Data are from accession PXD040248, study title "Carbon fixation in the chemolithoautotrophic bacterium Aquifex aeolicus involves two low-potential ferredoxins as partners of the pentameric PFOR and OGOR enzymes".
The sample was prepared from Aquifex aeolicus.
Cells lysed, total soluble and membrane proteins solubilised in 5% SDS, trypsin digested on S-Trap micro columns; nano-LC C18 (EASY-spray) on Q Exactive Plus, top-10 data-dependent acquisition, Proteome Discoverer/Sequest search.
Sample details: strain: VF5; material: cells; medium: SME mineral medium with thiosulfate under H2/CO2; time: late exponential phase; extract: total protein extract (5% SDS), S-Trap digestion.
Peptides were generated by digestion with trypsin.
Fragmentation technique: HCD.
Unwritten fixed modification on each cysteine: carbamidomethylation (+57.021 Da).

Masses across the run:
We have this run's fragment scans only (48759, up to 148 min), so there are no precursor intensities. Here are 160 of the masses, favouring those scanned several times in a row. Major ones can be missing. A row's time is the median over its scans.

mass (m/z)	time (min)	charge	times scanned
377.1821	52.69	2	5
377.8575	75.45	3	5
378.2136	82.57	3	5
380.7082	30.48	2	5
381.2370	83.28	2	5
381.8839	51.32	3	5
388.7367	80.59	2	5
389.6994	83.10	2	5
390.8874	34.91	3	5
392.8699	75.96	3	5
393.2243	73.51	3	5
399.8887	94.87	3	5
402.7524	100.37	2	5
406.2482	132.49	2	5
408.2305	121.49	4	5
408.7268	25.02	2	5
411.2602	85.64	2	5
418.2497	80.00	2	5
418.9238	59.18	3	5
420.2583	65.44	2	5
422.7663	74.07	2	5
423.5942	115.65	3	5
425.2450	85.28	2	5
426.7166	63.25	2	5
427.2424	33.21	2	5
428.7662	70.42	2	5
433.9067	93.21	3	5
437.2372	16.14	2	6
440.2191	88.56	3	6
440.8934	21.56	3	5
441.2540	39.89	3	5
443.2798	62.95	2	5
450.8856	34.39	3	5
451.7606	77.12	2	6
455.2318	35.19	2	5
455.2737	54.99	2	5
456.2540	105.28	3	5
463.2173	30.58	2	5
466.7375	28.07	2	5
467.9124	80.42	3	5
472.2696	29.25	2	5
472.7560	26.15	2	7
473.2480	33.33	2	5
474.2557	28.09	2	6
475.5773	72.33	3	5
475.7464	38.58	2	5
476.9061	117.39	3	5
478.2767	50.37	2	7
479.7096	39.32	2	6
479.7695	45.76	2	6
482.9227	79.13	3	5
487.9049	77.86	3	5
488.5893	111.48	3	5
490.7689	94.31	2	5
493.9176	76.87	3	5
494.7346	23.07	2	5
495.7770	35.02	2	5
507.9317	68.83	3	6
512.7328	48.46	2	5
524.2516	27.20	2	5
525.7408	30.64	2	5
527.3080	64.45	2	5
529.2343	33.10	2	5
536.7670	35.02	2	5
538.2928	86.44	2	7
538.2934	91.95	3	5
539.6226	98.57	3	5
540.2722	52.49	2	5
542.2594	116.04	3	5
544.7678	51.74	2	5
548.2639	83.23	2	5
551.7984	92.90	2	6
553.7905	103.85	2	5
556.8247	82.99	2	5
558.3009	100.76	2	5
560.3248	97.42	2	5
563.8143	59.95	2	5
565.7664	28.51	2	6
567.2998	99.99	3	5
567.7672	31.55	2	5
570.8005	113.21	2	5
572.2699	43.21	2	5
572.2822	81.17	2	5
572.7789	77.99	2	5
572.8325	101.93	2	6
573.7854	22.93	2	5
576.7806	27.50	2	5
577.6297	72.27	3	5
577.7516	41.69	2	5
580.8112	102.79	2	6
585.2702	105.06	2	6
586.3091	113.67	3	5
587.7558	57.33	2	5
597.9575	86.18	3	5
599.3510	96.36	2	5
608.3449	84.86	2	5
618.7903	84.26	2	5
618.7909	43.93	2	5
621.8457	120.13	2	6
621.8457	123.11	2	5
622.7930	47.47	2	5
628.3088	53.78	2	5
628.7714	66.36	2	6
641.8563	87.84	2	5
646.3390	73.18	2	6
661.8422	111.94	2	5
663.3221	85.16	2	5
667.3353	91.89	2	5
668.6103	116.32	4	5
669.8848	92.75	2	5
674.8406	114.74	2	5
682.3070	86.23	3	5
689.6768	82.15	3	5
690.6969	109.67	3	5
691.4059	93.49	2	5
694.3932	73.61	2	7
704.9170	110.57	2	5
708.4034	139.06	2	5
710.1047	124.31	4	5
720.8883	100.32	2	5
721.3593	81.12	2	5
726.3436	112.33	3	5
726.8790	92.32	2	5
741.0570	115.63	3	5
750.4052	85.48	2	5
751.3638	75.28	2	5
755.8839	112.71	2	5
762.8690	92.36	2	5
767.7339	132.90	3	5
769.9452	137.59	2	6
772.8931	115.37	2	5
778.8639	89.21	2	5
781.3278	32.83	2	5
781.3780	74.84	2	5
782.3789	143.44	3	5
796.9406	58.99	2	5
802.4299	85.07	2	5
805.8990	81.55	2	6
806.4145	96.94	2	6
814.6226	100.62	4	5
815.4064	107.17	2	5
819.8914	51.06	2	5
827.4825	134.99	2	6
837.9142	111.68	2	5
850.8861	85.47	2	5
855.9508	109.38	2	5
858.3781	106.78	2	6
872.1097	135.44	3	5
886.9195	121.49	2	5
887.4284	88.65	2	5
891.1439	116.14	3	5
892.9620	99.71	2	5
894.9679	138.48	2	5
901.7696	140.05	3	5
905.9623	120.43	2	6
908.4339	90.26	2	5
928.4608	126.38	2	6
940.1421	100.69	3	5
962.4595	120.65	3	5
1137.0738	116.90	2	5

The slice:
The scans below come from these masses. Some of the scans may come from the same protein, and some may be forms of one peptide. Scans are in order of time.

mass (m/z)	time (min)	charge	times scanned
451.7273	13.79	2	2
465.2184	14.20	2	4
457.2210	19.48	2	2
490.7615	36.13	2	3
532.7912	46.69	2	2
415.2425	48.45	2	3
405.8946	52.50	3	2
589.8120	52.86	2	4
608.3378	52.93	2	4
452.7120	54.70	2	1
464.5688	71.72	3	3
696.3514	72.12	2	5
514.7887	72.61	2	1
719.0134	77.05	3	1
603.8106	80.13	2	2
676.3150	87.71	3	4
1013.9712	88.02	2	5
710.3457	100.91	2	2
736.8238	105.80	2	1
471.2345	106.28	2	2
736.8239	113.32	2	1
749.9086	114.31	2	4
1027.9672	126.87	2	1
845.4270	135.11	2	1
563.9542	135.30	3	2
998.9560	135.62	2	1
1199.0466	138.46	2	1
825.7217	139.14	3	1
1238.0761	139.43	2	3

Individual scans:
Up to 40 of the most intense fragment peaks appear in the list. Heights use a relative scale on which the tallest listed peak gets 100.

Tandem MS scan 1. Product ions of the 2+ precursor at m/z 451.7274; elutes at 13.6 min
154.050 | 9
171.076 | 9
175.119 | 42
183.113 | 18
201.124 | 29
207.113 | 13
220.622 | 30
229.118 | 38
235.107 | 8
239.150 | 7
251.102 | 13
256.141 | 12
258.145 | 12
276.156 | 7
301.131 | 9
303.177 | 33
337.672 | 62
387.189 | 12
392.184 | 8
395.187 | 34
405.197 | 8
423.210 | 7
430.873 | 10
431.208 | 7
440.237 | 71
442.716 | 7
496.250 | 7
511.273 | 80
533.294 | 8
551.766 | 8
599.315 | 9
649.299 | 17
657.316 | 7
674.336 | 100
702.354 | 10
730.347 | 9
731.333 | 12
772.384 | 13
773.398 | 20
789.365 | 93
Peak assignments: {"y1+": 175.119, "y2+": 303.177, "y3+": 440.237, "y4+": 511.273, "y4++": 256.141, "y5+": 674.336, "y5++": 337.672, "y6+": 789.365, "y6++": 395.187, "b2+": 229.118, "b3+": 392.184, "y3-NH3+": 423.210, "y5-NH3+": 657.316, "a2+": 201.124, "internal YA-CO": 207.113, "internal YA": 235.107}
Best match: LDYAHQR (confidence 99%)

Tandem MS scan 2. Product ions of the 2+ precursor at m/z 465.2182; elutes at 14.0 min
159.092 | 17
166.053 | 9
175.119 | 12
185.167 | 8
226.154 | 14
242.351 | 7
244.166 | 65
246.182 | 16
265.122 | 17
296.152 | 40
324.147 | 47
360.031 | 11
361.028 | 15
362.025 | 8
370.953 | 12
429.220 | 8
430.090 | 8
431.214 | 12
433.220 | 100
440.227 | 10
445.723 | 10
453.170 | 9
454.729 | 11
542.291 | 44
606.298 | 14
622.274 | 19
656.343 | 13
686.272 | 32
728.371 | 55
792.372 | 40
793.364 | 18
Peak assignments: {"y2+": 244.166, "y5+": 606.298, "y6+": 792.372, "b2+": 324.147, "b5+": 686.272, "y2-H2O+": 226.154, "y5-CH4SO+": 542.291, "y6-CH4SO+": 728.371, "b3-H2O+": 453.170, "b5-CH4SO+": 622.274, "a2+": 296.152, "p-CH4SO++": 433.220, "immonium W": 159.092}
Best match: HWM[Oxidation]TNPK (confidence 99%)

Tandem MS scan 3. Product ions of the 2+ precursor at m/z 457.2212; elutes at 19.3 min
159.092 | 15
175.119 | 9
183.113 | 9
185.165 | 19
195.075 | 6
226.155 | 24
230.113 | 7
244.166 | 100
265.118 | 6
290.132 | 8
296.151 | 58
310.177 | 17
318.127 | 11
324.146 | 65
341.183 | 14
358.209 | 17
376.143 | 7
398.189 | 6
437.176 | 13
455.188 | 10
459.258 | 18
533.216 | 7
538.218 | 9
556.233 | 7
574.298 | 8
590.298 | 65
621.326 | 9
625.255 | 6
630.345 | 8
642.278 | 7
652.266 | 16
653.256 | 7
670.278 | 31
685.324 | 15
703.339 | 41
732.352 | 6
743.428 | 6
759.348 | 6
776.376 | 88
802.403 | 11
Against scan 2, the neutral mass is about 15.99 Da lighter. Shared peaks include scan 2's b2+ and y2+. Moved by the same mass: scan 2's b5+ to 670.278, y5+ to 590.298, y6+ to 776.376.
Peak assignments: {"y2+": 244.166, "y3+": 358.209, "y4+": 459.258, "y5+": 590.298, "y6+": 776.376, "b2+": 324.146, "b3+": 455.188, "b4+": 556.233, "b5+": 670.278, "y2-H2O+": 226.155, "y3-NH3+": 341.183, "y6-NH3+": 759.348, "b3-H2O+": 437.176, "b4-H2O+": 538.218, "b5-H2O+": 652.266, "b5-NH3+": 653.256, "a2+": 296.151, "internal WM-CO": 290.132, "internal WM": 318.127, "internal WMTN": 533.216, "immonium W": 159.092}
Best match: HWMTNPK (confidence 99%)

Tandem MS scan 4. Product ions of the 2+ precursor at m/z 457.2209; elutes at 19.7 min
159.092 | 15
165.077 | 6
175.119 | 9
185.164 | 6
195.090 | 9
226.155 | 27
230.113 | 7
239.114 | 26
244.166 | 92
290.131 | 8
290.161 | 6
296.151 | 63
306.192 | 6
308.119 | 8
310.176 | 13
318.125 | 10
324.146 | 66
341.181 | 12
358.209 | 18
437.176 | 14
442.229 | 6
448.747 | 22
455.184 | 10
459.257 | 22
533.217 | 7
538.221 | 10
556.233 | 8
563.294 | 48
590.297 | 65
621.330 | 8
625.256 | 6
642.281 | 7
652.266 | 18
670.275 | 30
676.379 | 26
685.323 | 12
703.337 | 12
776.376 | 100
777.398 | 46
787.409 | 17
The same precursor as scan 3 and at about the same time. The peaks in common include that scan's b3+, b4+, b5+, y2+, y3+, y4+, y5+ and y6+.
Peak assignments: {"y2+": 244.166, "y3+": 358.209, "y4+": 459.257, "y5+": 590.297, "y6+": 776.376, "b2+": 324.146, "b3+": 455.184, "b4+": 556.233, "b5+": 670.275, "y2-H2O+": 226.155, "y3-NH3+": 341.181, "y4-NH3+": 442.229, "b3-H2O+": 437.176, "b4-H2O+": 538.221, "b5-H2O+": 652.266, "a2+": 296.151, "a5+": 642.281, "internal WM-CO": 290.131, "internal WM": 318.125, "internal WMTN": 533.217, "immonium W": 159.092}
Best match: HWMTNPK (confidence 99%)

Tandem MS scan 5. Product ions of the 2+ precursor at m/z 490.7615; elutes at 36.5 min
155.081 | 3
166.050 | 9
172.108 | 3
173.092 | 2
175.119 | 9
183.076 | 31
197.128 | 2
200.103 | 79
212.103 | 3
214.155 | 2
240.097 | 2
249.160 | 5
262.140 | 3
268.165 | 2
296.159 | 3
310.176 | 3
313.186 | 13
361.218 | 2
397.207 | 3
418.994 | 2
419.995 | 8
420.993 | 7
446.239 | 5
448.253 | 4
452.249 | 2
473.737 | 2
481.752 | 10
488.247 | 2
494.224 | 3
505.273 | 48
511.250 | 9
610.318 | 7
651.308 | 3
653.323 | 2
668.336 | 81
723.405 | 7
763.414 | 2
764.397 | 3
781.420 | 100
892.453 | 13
Peak assignments: {"y1+": 175.119, "y3+": 361.218, "y4+": 448.253, "y5+": 505.273, "y6+": 668.336, "y7+": 781.420, "b2+": 200.103, "b3+": 313.186, "y5-NH3+": 488.247, "y6-NH3+": 651.308, "y7-H2O+": 763.414, "y7-NH3+": 764.397, "y8-NH3+": 892.453, "y8-H2O++": 446.239, "b2-NH3+": 183.076, "b3-NH3+": 296.159, "a2+": 172.108, "p-H2O++": 481.752}
Best match: AQLYGSSVR (confidence 99%)

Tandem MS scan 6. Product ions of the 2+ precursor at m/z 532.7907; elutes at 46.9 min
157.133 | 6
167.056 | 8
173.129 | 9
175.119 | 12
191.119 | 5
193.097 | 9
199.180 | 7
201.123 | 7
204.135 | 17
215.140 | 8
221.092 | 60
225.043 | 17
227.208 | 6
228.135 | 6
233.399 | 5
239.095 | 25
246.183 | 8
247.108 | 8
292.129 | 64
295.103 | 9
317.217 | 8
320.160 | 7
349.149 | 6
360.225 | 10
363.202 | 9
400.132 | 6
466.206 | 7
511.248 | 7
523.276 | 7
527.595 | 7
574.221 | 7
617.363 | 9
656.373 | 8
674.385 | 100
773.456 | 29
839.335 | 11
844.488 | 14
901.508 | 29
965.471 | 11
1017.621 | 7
Peak assignments: {"y2+": 246.183, "y3+": 360.225, "y6+": 617.363, "y7+": 674.385, "y8+": 773.456, "y9+": 844.488, "y10+": 901.508, "b2+": 221.092, "b3+": 292.129, "y7-H2O+": 656.373, "a2+": 193.097, "internal TV-CO": 173.129, "internal TV": 201.123, "internal GAV": 228.135}
Best match: YGAVGGTVNVK (confidence 99%)

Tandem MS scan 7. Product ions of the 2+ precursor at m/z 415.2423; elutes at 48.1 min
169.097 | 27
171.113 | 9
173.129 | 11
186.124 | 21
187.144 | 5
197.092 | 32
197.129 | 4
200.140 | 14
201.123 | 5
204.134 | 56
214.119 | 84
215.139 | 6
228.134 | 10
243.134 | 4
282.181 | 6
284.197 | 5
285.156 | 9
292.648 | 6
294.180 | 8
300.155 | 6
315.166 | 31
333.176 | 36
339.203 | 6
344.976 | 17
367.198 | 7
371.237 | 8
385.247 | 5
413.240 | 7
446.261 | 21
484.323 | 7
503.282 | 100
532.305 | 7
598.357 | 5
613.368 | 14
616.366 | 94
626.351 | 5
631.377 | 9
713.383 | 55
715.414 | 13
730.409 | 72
Peak assignments: {"y2+": 204.134, "y3+": 333.176, "y4+": 446.261, "y5+": 503.282, "y6+": 616.366, "y7+": 730.409, "b2+": 214.119, "b6+": 626.351, "y3-H2O+": 315.166, "y6-H2O+": 598.357, "y7-NH3+": 713.383, "b2-NH3+": 197.092, "b4-NH3+": 367.198, "a2+": 186.124, "internal LG": 171.113, "internal NL-CO": 200.140, "internal LE-CO": 215.139, "internal NL": 228.134, "internal LE": 243.134, "internal LGL": 284.197, "internal NLG": 285.156, "internal GLE": 300.155, "internal LGLE": 413.240}
Best match: VNLGLEGK (confidence 99%)

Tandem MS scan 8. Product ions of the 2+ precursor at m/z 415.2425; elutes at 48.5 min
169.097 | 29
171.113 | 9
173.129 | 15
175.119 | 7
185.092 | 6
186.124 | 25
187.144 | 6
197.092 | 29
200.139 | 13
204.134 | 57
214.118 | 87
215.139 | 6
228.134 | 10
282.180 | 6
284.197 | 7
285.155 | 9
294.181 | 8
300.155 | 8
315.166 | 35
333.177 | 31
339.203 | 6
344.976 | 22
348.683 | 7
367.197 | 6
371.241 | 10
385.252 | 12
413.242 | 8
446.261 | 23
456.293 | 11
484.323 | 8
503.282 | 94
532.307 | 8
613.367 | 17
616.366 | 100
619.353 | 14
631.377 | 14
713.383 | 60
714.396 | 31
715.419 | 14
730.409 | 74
The same precursor as scan 7 and at about the same time. The peaks in common include scan 7's b2+, y2+, y3+, y4+, y5+, y6+ and y7+.
Peak assignments: {"y2+": 204.134, "y3+": 333.177, "y4+": 446.261, "y5+": 503.282, "y6+": 616.366, "y7+": 730.409, "b2+": 214.118, "y3-H2O+": 315.166, "y7-NH3+": 713.383, "b2-NH3+": 197.092, "b4-NH3+": 367.197, "a2+": 186.124, "internal LG": 171.113, "internal NL-CO": 200.139, "internal NL": 228.134, "internal LGL": 284.197, "internal NLG": 285.155, "internal GLE": 300.155, "internal LGLE": 413.242}
Best match: VNLGLEGK (confidence 99%)

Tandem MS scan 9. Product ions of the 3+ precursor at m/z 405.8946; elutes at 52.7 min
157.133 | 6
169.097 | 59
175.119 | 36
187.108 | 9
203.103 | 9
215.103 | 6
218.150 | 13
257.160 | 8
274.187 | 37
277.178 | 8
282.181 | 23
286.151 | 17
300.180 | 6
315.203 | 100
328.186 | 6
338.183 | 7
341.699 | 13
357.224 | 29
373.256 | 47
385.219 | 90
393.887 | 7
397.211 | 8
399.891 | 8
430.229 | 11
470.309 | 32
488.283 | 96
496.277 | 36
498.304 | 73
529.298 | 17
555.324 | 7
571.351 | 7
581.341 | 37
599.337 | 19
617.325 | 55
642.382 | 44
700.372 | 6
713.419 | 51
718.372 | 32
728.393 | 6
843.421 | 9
Peak assignments: {"y1+": 175.119, "y2+": 274.187, "y3+": 373.256, "y4+": 488.283, "y5+": 617.325, "y6+": 718.372, "b2+": 286.151, "b3+": 385.219, "b4+": 498.304, "b5++": 300.180, "b6+": 728.393, "b7+": 843.421, "y2-NH3+": 257.160, "b5-H2O+": 581.341, "a3+": 357.224, "a4+": 470.309, "p-H2O+++": 399.891, "internal DV-CO": 187.108, "internal DV": 215.103}
Best match: REVLTEDVVR (confidence 99%)

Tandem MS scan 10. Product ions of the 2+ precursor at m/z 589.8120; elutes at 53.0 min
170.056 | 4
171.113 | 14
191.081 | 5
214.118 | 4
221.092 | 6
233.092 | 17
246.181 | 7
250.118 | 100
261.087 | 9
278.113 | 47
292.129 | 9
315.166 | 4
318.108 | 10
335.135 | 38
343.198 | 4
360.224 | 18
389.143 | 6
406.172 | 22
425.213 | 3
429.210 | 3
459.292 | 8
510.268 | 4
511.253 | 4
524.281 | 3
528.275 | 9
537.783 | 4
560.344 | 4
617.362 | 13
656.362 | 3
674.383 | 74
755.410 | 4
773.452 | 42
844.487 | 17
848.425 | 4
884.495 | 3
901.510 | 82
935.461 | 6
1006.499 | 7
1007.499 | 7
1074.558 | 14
Compared with scan 6, the neutral mass is about 114.04 Da heavier. Recurring here: scan 6's y2+, y3+, y6+, y7+, y8+, y9+ and y10+. Shifted by that mass: that scan's b2+ to 335.135 (b3+ here), b3+ to 406.172 (b4+ here).
Peak assignments: {"y2+": 246.181, "y3+": 360.224, "y4+": 459.292, "y5+": 560.344, "y6+": 617.362, "y7+": 674.383, "y8+": 773.452, "y9+": 844.487, "y10+": 901.510, "b2+": 278.113, "b3+": 335.135, "b4+": 406.172, "y3-NH3+": 343.198, "y11-NH3++": 524.281, "b2-NH3+": 261.087, "b3-NH3+": 318.108, "b4-NH3+": 389.143, "a2+": 250.118, "internal AV": 171.113, "internal VN": 214.118, "internal YG": 221.092, "internal YGA": 292.129, "internal TVN": 315.166}
Best match: NYGAVGGTVNVK (confidence 99%)

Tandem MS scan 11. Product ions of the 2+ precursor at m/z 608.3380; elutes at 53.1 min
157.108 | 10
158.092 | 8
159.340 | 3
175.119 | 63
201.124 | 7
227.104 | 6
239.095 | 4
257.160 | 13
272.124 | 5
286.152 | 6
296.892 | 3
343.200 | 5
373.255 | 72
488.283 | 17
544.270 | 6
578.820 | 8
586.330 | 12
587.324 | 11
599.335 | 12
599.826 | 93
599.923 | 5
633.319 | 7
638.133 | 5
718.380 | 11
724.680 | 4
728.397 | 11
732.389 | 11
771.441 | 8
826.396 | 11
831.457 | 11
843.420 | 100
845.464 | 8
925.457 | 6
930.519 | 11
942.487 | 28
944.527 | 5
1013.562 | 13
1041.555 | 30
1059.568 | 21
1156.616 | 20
The same neutral mass as scan 9, at another charge and at about the same time. The peaks in common include that scan's b2+, b6+, b7+, y1+, y3+, y4+ and y6+.
Peak assignments: {"y1+": 175.119, "y3+": 373.255, "y4+": 488.283, "y6+": 718.380, "y7+": 831.457, "y8+": 930.519, "y9+": 1059.568, "b2+": 286.152, "b6+": 728.397, "b7+": 843.420, "b8+": 942.487, "b9+": 1041.555, "y1-H2O+": 157.108, "y1-NH3+": 158.092, "y2-NH3+": 257.160, "b7-NH3+": 826.396, "b8-NH3+": 925.457, "a9+": 1013.562, "p-H2O++": 599.335, "p-NH3++": 599.826}
Best match: REVLTEDVVR (confidence 99%)

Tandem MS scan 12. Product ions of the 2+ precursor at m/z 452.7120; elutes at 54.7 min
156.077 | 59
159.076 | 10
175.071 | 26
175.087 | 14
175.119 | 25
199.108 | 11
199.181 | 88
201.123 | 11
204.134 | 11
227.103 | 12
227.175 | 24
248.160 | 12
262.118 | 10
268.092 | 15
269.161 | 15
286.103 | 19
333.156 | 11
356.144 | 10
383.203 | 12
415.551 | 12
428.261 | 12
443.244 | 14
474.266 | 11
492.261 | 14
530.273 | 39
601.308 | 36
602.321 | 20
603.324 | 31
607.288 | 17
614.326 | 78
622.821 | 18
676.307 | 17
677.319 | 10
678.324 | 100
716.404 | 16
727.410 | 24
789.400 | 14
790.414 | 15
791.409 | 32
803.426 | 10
Peak assignments: {"y1+": 156.077, "y2+": 269.161, "y3+": 383.203, "y4+": 530.273, "y5+": 601.308, "y7+": 789.400, "b3-H2O+": 286.103, "a2+": 175.071, "internal AFN": 333.156}
Best match: DSTAFNIH (confidence 99%)

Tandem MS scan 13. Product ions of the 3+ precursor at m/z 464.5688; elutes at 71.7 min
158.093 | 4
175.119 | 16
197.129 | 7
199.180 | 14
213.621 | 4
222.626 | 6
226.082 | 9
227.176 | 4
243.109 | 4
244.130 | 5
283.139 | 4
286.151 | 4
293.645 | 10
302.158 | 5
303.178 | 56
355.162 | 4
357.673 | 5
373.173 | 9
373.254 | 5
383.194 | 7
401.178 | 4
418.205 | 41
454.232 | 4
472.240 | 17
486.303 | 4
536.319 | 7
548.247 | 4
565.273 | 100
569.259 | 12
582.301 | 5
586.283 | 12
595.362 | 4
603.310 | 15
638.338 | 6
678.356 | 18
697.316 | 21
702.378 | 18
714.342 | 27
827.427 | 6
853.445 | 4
Peak assignments: {"y1+": 175.119, "y3+": 303.178, "y4+": 418.205, "y5+": 565.273, "y5++": 283.139, "y6+": 678.356, "b2+": 244.130, "b3+": 373.173, "b4+": 472.240, "b5+": 586.283, "b5++": 293.645, "b6+": 714.342, "b6++": 357.673, "b7+": 827.427, "y1-NH3+": 158.093, "y3-NH3+": 286.151, "y4-NH3+": 401.178, "y5-NH3+": 548.247, "b3-H2O+": 355.162, "b4-H2O+": 454.232, "b5-NH3+": 569.259, "b6-NH3+": 697.316, "internal NQ": 243.109}
Best match: KDEVNQLFDGAR (confidence 99%)

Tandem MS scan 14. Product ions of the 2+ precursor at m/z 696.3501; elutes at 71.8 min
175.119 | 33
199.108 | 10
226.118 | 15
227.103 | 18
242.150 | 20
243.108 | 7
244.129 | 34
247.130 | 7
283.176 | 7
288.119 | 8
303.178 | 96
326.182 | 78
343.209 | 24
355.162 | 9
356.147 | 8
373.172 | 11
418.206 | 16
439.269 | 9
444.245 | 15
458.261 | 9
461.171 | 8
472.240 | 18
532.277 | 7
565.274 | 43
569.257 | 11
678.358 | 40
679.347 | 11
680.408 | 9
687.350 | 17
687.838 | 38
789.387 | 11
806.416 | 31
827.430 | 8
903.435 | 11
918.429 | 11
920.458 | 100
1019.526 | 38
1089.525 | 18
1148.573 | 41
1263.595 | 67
Same neutral mass as scan 13, in a different charge state and at about the same time. Shared peaks include that scan's b3+, b4+, b7+, y1+, y3+, y4+, y5+ and y6+.
Peak assignments: {"y1+": 175.119, "y3+": 303.178, "y4+": 418.206, "y5+": 565.274, "y6+": 678.358, "y7+": 806.416, "y8+": 920.458, "y9+": 1019.526, "y10+": 1148.573, "y11+": 1263.595, "b2+": 244.129, "b3+": 373.172, "b4+": 472.240, "b7+": 827.430, "b9+": 1089.525, "y7-NH3+": 789.387, "y8-NH3+": 903.435, "b2-H2O+": 226.118, "b2-NH3+": 227.103, "b3-H2O+": 355.162, "b3-NH3+": 356.147, "b5-NH3+": 569.257, "a4+": 444.245, "p-H2O++": 687.350, "p-NH3++": 687.838, "internal QL": 242.150, "internal NQ": 243.108}
Best match: KDEVNQLFDGAR (confidence 99%)

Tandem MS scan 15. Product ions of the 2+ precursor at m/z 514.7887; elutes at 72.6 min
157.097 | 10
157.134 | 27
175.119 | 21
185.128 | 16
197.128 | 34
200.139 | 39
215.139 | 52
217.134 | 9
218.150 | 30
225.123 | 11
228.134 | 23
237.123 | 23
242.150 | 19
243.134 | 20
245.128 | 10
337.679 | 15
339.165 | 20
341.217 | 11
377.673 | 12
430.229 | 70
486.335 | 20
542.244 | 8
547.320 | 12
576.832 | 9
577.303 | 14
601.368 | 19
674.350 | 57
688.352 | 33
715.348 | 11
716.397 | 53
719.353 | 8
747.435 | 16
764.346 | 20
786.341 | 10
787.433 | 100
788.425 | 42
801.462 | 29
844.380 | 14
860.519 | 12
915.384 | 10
Peak assignments: {"y1+": 175.119, "y5+": 601.368, "y6+": 716.397, "y7+": 787.433, "b3+": 242.150}
Best match: GAIAN[Deamidated]DVVIR (confidence 99%)

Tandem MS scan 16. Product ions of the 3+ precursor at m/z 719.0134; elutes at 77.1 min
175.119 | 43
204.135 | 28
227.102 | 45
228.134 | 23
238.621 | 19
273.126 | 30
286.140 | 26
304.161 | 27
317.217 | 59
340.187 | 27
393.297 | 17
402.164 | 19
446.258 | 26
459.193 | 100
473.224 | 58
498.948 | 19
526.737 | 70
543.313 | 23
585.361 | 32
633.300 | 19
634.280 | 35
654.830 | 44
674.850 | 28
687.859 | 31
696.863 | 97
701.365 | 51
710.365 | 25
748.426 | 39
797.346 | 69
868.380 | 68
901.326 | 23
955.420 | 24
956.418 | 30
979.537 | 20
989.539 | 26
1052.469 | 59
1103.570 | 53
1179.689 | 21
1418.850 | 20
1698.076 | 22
Peak assignments: {"y1+": 175.119, "y2+": 304.161, "y5+": 634.280, "y6+": 797.346, "y7+": 868.380, "y8+": 955.420, "y9+": 1052.469, "y9++": 526.737, "b5+": 585.361, "b6+": 748.426, "b9+": 989.539, "b10+": 1103.570, "y3-NH3+": 402.164}
Best match: KITEIYPSGNPSAYSQDER (confidence 99%)

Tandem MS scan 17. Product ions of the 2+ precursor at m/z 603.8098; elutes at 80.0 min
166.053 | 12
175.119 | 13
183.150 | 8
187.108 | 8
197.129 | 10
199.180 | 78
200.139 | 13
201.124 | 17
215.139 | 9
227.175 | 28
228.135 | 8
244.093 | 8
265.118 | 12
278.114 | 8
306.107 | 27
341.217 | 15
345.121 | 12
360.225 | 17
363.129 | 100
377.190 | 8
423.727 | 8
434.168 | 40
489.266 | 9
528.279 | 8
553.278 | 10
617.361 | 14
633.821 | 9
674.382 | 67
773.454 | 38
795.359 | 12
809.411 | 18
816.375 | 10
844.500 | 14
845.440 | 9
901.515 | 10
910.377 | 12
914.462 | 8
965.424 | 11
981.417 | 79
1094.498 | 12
Compared with scan 10, the neutral mass is about 28.00 Da heavier. Recurring here: scan 10's y3+, y6+, y7+, y8+, y9+ and y10+. Moved by the same mass: that scan's b2+ to 306.107, b3+ to 363.129, b4+ to 434.168.
Peak assignments: {"y3+": 360.225, "y6+": 617.361, "y7+": 674.382, "y8+": 773.454, "y9+": 844.500, "y10+": 901.515, "b2+": 306.107, "b3+": 363.129, "b4+": 434.168, "b3-H2O+": 345.121, "a2+": 278.114, "internal TV": 201.124, "internal GAV": 228.135}
Best match: [Formyl]-NYGAVGGTVNVK (confidence 90%)

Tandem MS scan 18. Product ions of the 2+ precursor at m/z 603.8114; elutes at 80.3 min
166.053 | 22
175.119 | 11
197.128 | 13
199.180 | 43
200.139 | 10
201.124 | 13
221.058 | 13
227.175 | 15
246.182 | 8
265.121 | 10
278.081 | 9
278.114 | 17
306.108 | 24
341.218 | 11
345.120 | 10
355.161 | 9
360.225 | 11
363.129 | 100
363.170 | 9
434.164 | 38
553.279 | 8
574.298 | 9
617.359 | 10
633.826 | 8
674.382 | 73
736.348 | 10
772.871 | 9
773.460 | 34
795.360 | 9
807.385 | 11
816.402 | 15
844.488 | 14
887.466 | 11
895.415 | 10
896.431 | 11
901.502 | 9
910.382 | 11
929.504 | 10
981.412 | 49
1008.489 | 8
Same precursor as scan 17 and at about the same time. Recurring here: scan 17's b3+, b4+, y3+, y6+, y7+, y8+, y9+ and y10+.
Peak assignments: {"y2+": 246.182, "y3+": 360.225, "y6+": 617.359, "y7+": 674.382, "y8+": 773.460, "y9+": 844.488, "y10+": 901.502, "b2+": 306.108, "b3+": 363.129, "b4+": 434.164, "b3-H2O+": 345.120, "a2+": 278.114, "internal TV": 201.124}
Best match: [Formyl]-NYGAVGGTVNVK (confidence 90%)

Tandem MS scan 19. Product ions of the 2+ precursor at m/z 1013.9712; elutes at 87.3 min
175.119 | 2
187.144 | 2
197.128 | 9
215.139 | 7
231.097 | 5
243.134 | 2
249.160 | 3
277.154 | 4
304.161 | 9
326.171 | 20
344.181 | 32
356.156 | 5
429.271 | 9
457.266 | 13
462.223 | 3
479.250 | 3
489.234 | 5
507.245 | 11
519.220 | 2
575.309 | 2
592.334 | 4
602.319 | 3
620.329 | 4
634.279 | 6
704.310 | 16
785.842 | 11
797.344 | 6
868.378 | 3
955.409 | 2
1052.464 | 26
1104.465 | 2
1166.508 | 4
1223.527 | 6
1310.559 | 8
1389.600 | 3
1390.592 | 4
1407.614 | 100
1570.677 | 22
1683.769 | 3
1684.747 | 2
Relative to scan 16, this peptide measures about 128.09 Da lighter. Shared peaks include that scan's y1+, y2+, y5+, y6+, y7+, y8+ and y9+. Moved by the same mass: that scan's b5+ to 457.266 (b4+ here), b6+ to 620.329 (b5+ here).
Peak assignments: {"y1+": 175.119, "y2+": 304.161, "y5+": 634.279, "y6+": 797.344, "y7+": 868.378, "y8+": 955.409, "y9+": 1052.464, "y10+": 1166.508, "y11+": 1223.527, "y12+": 1310.559, "y13+": 1407.614, "y13++": 704.310, "y14+": 1570.677, "y14++": 785.842, "y15+": 1683.769, "b2+": 215.139, "b3+": 344.181, "b4+": 457.266, "b5+": 620.329, "y13-H2O+": 1389.600, "y13-NH3+": 1390.592, "b2-H2O+": 197.128, "b3-H2O+": 326.171, "b5-H2O+": 602.319, "a2+": 187.144, "a4+": 429.271, "a5+": 592.334, "internal TE": 231.097, "internal EI": 243.134, "internal IY-CO": 249.160, "internal IY": 277.154, "internal PSGN": 356.156, "internal TEIY": 507.245}
Best match: ITEIYPSGNPSAYSQDER (confidence 99%)

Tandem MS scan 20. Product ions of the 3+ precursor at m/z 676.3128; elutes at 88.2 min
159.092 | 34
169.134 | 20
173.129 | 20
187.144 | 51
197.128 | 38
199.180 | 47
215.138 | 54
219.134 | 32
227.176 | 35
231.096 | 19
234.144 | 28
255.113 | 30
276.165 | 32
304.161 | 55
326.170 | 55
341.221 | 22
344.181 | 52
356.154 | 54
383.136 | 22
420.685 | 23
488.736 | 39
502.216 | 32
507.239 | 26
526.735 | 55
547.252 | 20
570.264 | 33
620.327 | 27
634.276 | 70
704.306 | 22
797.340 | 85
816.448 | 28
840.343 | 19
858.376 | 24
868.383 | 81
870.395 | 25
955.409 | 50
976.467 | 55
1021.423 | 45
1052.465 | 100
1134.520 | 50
The same neutral mass as scan 19, at another charge. Shared peaks include scan 19's b5+, y2+, y5+, y6+, y7+, y8+, y9+ and y13++.
Peak assignments: {"y2+": 304.161, "y4+": 547.252, "y5+": 634.276, "y6+": 797.340, "y7+": 868.383, "y8+": 955.409, "y9+": 1052.465, "y9++": 526.735, "y13++": 704.306, "b2+": 215.138, "b3+": 344.181, "b5+": 620.327, "b2-H2O+": 197.128, "b3-H2O+": 326.170, "a2+": 187.144, "internal TE": 231.096, "internal PSGN": 356.154}
Best match: ITEIYPSGNPSAYSQDER (confidence 90%)

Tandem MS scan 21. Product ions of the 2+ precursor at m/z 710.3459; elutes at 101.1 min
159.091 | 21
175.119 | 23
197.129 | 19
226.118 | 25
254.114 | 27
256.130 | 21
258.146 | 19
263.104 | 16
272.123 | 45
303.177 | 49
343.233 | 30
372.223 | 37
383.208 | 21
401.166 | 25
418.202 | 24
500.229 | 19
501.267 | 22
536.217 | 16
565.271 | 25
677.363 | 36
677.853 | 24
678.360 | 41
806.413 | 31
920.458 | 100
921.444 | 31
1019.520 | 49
Relative to scan 14, the neutral mass is about 27.99 Da heavier. Shared peaks include scan 14's y1+, y3+, y4+, y5+, y6+, y7+, y8+ and y9+. Shifted by that mass: that scan's b2+ to 272.123, b3+ to 401.166, b4+ to 500.229.
Peak assignments: {"y1+": 175.119, "y3+": 303.177, "y4+": 418.202, "y5+": 565.271, "y6+": 678.360, "y7+": 806.413, "y8+": 920.458, "y9+": 1019.520, "b2+": 272.123, "b3+": 401.166, "b4+": 500.229, "b2-H2O+": 254.114, "internal FD": 263.104}
Best match: [Formyl]-KDEVNQLFDGAR (confidence 90%)

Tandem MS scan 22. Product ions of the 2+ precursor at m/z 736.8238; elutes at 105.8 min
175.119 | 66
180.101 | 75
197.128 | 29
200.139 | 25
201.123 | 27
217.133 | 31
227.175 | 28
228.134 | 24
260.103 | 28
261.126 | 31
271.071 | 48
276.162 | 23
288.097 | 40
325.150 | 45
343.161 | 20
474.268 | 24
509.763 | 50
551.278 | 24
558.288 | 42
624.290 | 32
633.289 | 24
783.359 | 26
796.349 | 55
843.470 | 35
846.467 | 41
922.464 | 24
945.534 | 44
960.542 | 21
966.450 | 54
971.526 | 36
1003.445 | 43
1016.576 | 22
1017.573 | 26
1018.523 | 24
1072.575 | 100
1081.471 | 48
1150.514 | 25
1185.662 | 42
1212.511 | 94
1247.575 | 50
Peak assignments: {"y1+": 175.119, "y5+": 633.289, "y6+": 796.349, "y8+": 966.450, "y9+": 1081.471, "y10+": 1212.511, "b2+": 261.126, "b2-CH4SO+": 197.128}
Best match: LM[Oxidation]MDGIYDEVDR (confidence 99%)

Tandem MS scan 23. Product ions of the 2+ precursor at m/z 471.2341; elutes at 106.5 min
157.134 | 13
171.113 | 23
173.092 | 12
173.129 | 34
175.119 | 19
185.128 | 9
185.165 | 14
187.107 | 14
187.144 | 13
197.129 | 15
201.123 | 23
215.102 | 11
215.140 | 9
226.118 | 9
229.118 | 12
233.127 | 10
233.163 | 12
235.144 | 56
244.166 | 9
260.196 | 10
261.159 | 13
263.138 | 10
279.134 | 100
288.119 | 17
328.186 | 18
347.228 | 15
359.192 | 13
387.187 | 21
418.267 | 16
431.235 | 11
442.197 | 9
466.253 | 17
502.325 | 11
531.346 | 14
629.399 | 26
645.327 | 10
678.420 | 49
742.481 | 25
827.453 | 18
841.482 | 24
Peak assignments: {"y2+": 279.134, "y3+": 442.197, "b2+": 173.092, "b3+": 288.119, "b4+": 387.187, "b6-H2O+": 645.327, "a4+": 359.192, "internal DVL": 328.186}
Best match: ATDVLYPY (confidence 98%)

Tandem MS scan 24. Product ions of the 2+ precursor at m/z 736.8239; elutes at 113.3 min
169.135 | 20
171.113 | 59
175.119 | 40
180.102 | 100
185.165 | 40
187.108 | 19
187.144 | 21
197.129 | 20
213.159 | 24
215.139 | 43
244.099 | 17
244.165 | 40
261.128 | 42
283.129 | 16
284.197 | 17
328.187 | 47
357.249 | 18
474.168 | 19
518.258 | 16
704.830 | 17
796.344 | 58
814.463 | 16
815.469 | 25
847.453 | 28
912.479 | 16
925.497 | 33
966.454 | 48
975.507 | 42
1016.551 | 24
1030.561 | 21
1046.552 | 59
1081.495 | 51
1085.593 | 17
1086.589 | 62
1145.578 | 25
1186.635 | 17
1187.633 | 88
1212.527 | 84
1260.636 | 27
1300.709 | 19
The same precursor as scan 22, but 8 min later. Shared peaks include that scan's b2+, y1+, y6+, y8+, y9+ and y10+.
Peak assignments: {"y1+": 175.119, "y4+": 518.258, "y6+": 796.344, "y8+": 966.454, "y9+": 1081.495, "y10+": 1212.527, "b2+": 261.128, "b2-CH4SO+": 197.129, "p-CH4SO++": 704.830}
Best match: LM[Oxidation]MDGIYDEVDR (confidence 99%)

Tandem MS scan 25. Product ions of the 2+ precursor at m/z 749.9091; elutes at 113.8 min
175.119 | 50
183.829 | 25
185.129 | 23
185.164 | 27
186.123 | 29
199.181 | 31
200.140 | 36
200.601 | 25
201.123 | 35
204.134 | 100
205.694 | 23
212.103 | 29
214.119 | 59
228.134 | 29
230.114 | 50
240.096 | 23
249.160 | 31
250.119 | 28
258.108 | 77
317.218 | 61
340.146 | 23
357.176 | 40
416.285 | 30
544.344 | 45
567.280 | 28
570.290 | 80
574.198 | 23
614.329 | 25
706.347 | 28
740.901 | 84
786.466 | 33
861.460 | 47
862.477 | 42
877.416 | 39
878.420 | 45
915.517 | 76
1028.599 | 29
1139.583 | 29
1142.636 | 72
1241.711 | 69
Peak assignments: {"y2+": 204.134, "y3+": 317.218, "y4+": 416.285, "y5+": 544.344, "y7+": 786.466, "y8+": 915.517, "y9+": 1028.599, "y10+": 1142.636, "y11+": 1241.711, "b2+": 258.108, "b3+": 357.176, "y2-H2O+": 186.123, "b2-H2O+": 240.096, "b3-NH3+": 340.146, "b5-NH3+": 567.280, "a2+": 230.114, "p-H2O++": 740.901, "internal NL-CO": 200.140, "internal VN": 214.119, "internal NL": 228.134}
Best match: QEVNLEEIQVIGK (confidence 99%)

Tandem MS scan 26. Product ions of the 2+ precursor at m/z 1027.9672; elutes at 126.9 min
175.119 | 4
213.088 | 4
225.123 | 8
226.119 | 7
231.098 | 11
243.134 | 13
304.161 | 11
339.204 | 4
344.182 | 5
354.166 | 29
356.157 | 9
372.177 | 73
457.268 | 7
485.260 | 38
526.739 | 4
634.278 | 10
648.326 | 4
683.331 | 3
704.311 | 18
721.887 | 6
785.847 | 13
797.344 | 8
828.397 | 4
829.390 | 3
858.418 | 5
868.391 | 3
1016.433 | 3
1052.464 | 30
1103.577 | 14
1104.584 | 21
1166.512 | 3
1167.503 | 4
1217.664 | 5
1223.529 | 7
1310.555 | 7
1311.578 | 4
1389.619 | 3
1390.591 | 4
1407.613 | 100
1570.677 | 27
Compared with scan 19, the neutral mass is about 27.99 Da heavier. The peaks in common include scan 19's y9+, y10+, y11+, y12+, y13+, y13++, y14+ and y14++. Shifted by that mass: scan 19's b2+ to 243.134, b3+ to 372.177, b4+ to 485.260, b5+ to 648.326.
Peak assignments: {"y1+": 175.119, "y2+": 304.161, "y5+": 634.278, "y6+": 797.344, "y9+": 1052.464, "y9++": 526.739, "y10+": 1166.512, "y11+": 1223.529, "y12+": 1310.555, "y13+": 1407.613, "y13++": 704.311, "y14+": 1570.677, "y14++": 785.847, "b2+": 243.134, "b3+": 372.177, "b4+": 485.260, "b5+": 648.326, "y13-NH3+": 1390.591, "b2-H2O+": 225.123, "b3-H2O+": 354.166, "a3+": 344.182, "a4+": 457.268, "internal TE-H2O": 213.088, "internal TE": 231.098, "internal PSGN": 356.157}
Best match: [Formyl]-ITEIYPSGNPSAYSQDER (confidence 90%)

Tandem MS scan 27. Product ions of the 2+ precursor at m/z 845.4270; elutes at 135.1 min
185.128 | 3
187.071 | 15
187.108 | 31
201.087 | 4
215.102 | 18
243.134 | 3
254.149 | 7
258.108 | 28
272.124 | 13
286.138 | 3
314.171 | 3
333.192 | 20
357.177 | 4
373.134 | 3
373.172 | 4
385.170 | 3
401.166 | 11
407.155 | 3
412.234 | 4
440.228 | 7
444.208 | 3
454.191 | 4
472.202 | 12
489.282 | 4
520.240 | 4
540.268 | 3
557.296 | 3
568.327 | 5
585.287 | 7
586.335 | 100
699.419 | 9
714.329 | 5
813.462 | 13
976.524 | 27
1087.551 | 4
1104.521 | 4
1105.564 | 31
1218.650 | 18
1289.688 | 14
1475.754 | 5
Peak assignments: {"y2+": 333.192, "y4+": 489.282, "y5+": 586.335, "y6+": 699.419, "y7+": 813.462, "y8+": 976.524, "y9+": 1105.564, "y10+": 1218.650, "y11+": 1289.688, "y13+": 1475.754, "b2+": 215.102, "b3+": 272.124, "b4+": 401.166, "b5+": 472.202, "b6+": 585.287, "b7+": 714.329, "b10+": 1104.521, "y9-H2O+": 1087.551, "b5-H2O+": 454.191, "a2+": 187.108, "a4+": 373.172, "a5+": 444.208, "a6+": 557.296, "internal AL": 185.128, "internal GE": 187.071, "internal EA": 201.087, "internal LE": 243.134, "internal PGV": 254.149, "internal GEA": 258.108, "internal VGE": 286.138, "internal EAL": 314.171, "internal VGEA": 357.177, "internal EYN": 407.155, "internal PGVW": 440.228, "internal LEYN": 520.240}
Best match: DVGEALEYNIPGVWK (confidence 99%)

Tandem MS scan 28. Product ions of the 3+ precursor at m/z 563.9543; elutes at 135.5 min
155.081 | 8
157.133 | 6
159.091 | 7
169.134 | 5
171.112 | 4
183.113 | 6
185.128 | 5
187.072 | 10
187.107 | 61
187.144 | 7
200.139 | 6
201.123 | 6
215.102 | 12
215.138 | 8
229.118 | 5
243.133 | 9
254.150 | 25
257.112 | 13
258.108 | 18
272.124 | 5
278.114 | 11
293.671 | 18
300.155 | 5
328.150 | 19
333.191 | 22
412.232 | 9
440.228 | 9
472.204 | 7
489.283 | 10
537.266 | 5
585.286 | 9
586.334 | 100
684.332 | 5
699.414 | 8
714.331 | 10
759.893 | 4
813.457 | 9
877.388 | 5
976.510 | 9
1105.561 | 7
The same neutral mass as scan 27, in a different charge state and at about the same time. Shared peaks include that scan's b7+, y2+, y4+, y5+, y6+, y7+, y8+ and y9+.
Peak assignments: {"y2+": 333.191, "y4+": 489.283, "y5+": 586.334, "y5++": 293.671, "y6+": 699.414, "y7+": 813.457, "y8+": 976.510, "y9+": 1105.561, "b2+": 215.102, "b3+": 272.124, "b5+": 472.204, "b6+": 585.286, "b7+": 714.331, "b8+": 877.388, "a2+": 187.107, "internal PG": 155.081, "internal AL-CO": 157.133, "internal AL": 185.128, "internal GE": 187.072, "internal LE-CO": 215.138, "internal LE": 243.133, "internal PGV": 254.150, "internal GEA": 258.108, "internal YN": 278.114, "internal PGVW": 440.228, "immonium W": 159.091}
Best match: DVGEALEYNIPGVWK (confidence 99%)

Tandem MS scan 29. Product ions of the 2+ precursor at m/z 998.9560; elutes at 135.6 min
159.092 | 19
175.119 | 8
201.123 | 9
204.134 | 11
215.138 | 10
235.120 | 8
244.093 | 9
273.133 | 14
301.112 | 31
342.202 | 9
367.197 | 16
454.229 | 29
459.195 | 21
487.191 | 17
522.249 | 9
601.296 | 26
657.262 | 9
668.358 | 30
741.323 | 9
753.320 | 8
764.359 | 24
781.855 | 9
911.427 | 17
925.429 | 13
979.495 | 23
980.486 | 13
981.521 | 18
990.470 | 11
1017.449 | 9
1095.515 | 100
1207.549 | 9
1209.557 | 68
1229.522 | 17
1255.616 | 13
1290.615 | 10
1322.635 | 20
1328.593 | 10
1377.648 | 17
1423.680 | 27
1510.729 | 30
Peak assignments: {"y2+": 204.134, "y3+": 367.197, "y4+": 454.229, "y5+": 601.296, "y6+": 764.359, "y7+": 911.427, "y9+": 1095.515, "y10+": 1209.557, "y11+": 1322.635, "y12+": 1423.680, "y13+": 1510.729, "b3+": 301.112, "b4+": 487.191, "b6-H2O+": 657.262, "a4+": 459.195, "internal TI": 215.138, "immonium W": 159.092}
Best match: ADNWSTINPSFYFSYGK (confidence 99%)

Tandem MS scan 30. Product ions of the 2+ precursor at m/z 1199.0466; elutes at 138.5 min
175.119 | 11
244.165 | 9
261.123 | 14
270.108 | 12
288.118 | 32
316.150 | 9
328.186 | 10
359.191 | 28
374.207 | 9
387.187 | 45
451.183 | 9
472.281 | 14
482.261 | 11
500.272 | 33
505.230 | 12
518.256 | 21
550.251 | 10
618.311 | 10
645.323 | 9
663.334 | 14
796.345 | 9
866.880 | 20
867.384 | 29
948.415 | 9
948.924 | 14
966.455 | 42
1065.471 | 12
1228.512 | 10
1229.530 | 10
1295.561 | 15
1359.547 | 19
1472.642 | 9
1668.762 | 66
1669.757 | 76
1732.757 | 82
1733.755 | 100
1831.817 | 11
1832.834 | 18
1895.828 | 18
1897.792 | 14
Peak assignments: {"y1+": 175.119, "y4+": 518.256, "y6+": 796.345, "y8+": 966.455, "y10+": 1228.512, "y11+": 1359.547, "y12+": 1472.642, "y14+": 1732.757, "y14++": 866.880, "y15+": 1895.828, "y15++": 948.415, "b3+": 288.118, "b4+": 387.187, "b5+": 500.272, "b6+": 663.334, "y11-CH4SO+": 1295.561, "y14-CH4SO+": 1668.762, "y15-CH4SO+": 1831.817, "b3-H2O+": 270.108, "b5-H2O+": 482.261, "b6-H2O+": 645.323, "a4+": 359.191, "internal YP": 261.123, "internal TDV": 316.150, "internal DVL": 328.186, "internal LYP": 374.207, "y14++ iso1": 867.384, "y15++ iso1": 948.924, "y14-CH4SO+ iso1": 1669.757, "y14+ iso1": 1733.755, "y15-CH4SO+ iso1": 1832.834}
Best match: ATDVLYPYLMM[Oxidation]DGIYDEVDR as its M+2 isotope (confidence 95%)

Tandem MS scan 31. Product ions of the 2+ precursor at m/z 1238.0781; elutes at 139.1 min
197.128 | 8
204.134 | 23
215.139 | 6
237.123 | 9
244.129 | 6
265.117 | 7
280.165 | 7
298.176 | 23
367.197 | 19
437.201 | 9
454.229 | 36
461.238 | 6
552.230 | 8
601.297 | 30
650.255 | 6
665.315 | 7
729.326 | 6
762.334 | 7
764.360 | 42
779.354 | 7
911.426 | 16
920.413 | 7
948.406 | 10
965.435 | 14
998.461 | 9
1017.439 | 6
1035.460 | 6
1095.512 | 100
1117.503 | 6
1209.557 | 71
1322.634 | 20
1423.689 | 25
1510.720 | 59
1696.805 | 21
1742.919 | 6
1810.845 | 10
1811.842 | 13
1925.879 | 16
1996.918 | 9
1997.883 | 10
Against scan 29, this peptide measures about 478.24 Da heavier. The peaks in common include scan 29's y5+, y6+, y7+, y9+, y10+, y11+, y12+ and y13+. Moved by the same mass: that scan's b3+ to 779.354 (b7+ here), b4+ to 965.435 (b8+ here).
Peak assignments: {"y2+": 204.134, "y3+": 367.197, "y4+": 454.229, "y5+": 601.297, "y6+": 764.360, "y7+": 911.426, "y8+": 998.461, "y9+": 1095.512, "y10+": 1209.557, "y11+": 1322.634, "y12+": 1423.689, "y13+": 1510.720, "y14+": 1696.805, "y15+": 1810.845, "y16+": 1925.879, "y17+": 1996.918, "b2+": 215.139, "b6+": 665.315, "b7+": 779.354, "b8+": 965.435, "y4-NH3+": 437.201, "b2-H2O+": 197.128, "b3-H2O+": 298.176, "b4-H2O+": 461.238, "b7-NH3+": 762.334, "b8-NH3+": 948.406, "internal TY-CO": 237.123, "internal TY": 265.117, "internal PSFYFS": 729.326, "y15+ iso1": 1811.842}
Best match: ITTYADNWSTINPSFYFSYGK (confidence 99%)

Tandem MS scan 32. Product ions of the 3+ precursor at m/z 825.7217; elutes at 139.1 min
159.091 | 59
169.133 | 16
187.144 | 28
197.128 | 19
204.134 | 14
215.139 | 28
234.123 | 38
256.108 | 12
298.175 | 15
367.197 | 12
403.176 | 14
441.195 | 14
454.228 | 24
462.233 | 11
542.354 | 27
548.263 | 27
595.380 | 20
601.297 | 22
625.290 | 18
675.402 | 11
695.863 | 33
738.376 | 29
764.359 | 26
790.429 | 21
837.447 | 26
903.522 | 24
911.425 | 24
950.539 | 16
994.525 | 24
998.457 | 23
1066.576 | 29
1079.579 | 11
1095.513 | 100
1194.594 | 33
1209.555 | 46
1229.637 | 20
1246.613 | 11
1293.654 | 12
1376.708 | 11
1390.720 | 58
The same neutral mass as scan 31, at another charge and at about the same time. The peaks in common include that scan's y3+, y4+, y5+, y6+, y7+, y8+, y9+ and y10+.
Peak assignments: {"y2+": 204.134, "y3+": 367.197, "y4+": 454.228, "y5+": 601.297, "y6+": 764.359, "y7+": 911.425, "y8+": 998.457, "y9+": 1095.513, "y9++": 548.263, "y10+": 1209.555, "b2+": 215.139, "b2-H2O+": 197.128, "b3-H2O+": 298.175, "a2+": 187.144, "immonium W": 159.091}
Best match: ITTYADNWSTINPSFYFSYGK (confidence 99%)

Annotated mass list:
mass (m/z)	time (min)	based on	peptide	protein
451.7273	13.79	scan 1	LDYAHQR	oprC
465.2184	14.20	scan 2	HWM[Oxidation]TNPK	oprC
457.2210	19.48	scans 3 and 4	HWMTNPK	oprC
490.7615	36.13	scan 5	AQLYGSSVR	oprC
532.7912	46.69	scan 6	YGAVGGTVNVK	oprC
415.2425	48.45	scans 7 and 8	VNLGLEGK	oprC
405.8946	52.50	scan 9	REVLTEDVVR	oprC
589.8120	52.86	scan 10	NYGAVGGTVNVK	oprC
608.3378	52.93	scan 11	REVLTEDVVR	oprC
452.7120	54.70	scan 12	DSTAFNIH	oprC
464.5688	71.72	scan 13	KDEVNQLFDGAR	oprC
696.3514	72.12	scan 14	KDEVNQLFDGAR	oprC
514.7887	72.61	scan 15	GAIAN[Deamidated]DVVIR	oprC
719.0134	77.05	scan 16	KITEIYPSGNPSAYSQDER	oprC
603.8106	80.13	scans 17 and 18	[Formyl]-NYGAVGGTVNVK	oprC
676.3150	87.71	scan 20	ITEIYPSGNPSAYSQDER	oprC
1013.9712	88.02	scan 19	ITEIYPSGNPSAYSQDER	oprC
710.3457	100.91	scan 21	[Formyl]-KDEVNQLFDGAR	oprC
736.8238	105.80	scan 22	LM[Oxidation]MDGIYDEVDR	oprC
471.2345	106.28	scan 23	ATDVLYPY	oprC
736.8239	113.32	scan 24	LM[Oxidation]MDGIYDEVDR	oprC
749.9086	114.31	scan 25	QEVNLEEIQVIGK	oprC
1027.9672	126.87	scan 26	[Formyl]-ITEIYPSGNPSAYSQDER	oprC
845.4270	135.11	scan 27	DVGEALEYNIPGVWK	oprC
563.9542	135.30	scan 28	DVGEALEYNIPGVWK	oprC
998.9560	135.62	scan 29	ADNWSTINPSFYFSYGK	oprC
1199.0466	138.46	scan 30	ATDVLYPYLMM[Oxidation]DGIYDEVDR as its M+2 isotope	oprC
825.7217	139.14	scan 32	ITTYADNWSTINPSFYFSYGK	oprC
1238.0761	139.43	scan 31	ITTYADNWSTINPSFYFSYGK	oprC

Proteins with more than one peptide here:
- Scans 1, 2, 3, 4, 5, 6, 7, 8, 9, 10, 11, 12, 13, 14, 15, 16, 17, 18, 19, 20, 21, 22, 23, 24, 25, 26, 27, 28, 29, 30, 31 and 32: 19 peptides of Outer membrane protein c (oprC, O66812). These scans cover residues 17-39, 45-59, 63-72, 76-87, 122-133, 145-165, 189-215, 233-267 and 271-286 of its 680 residues.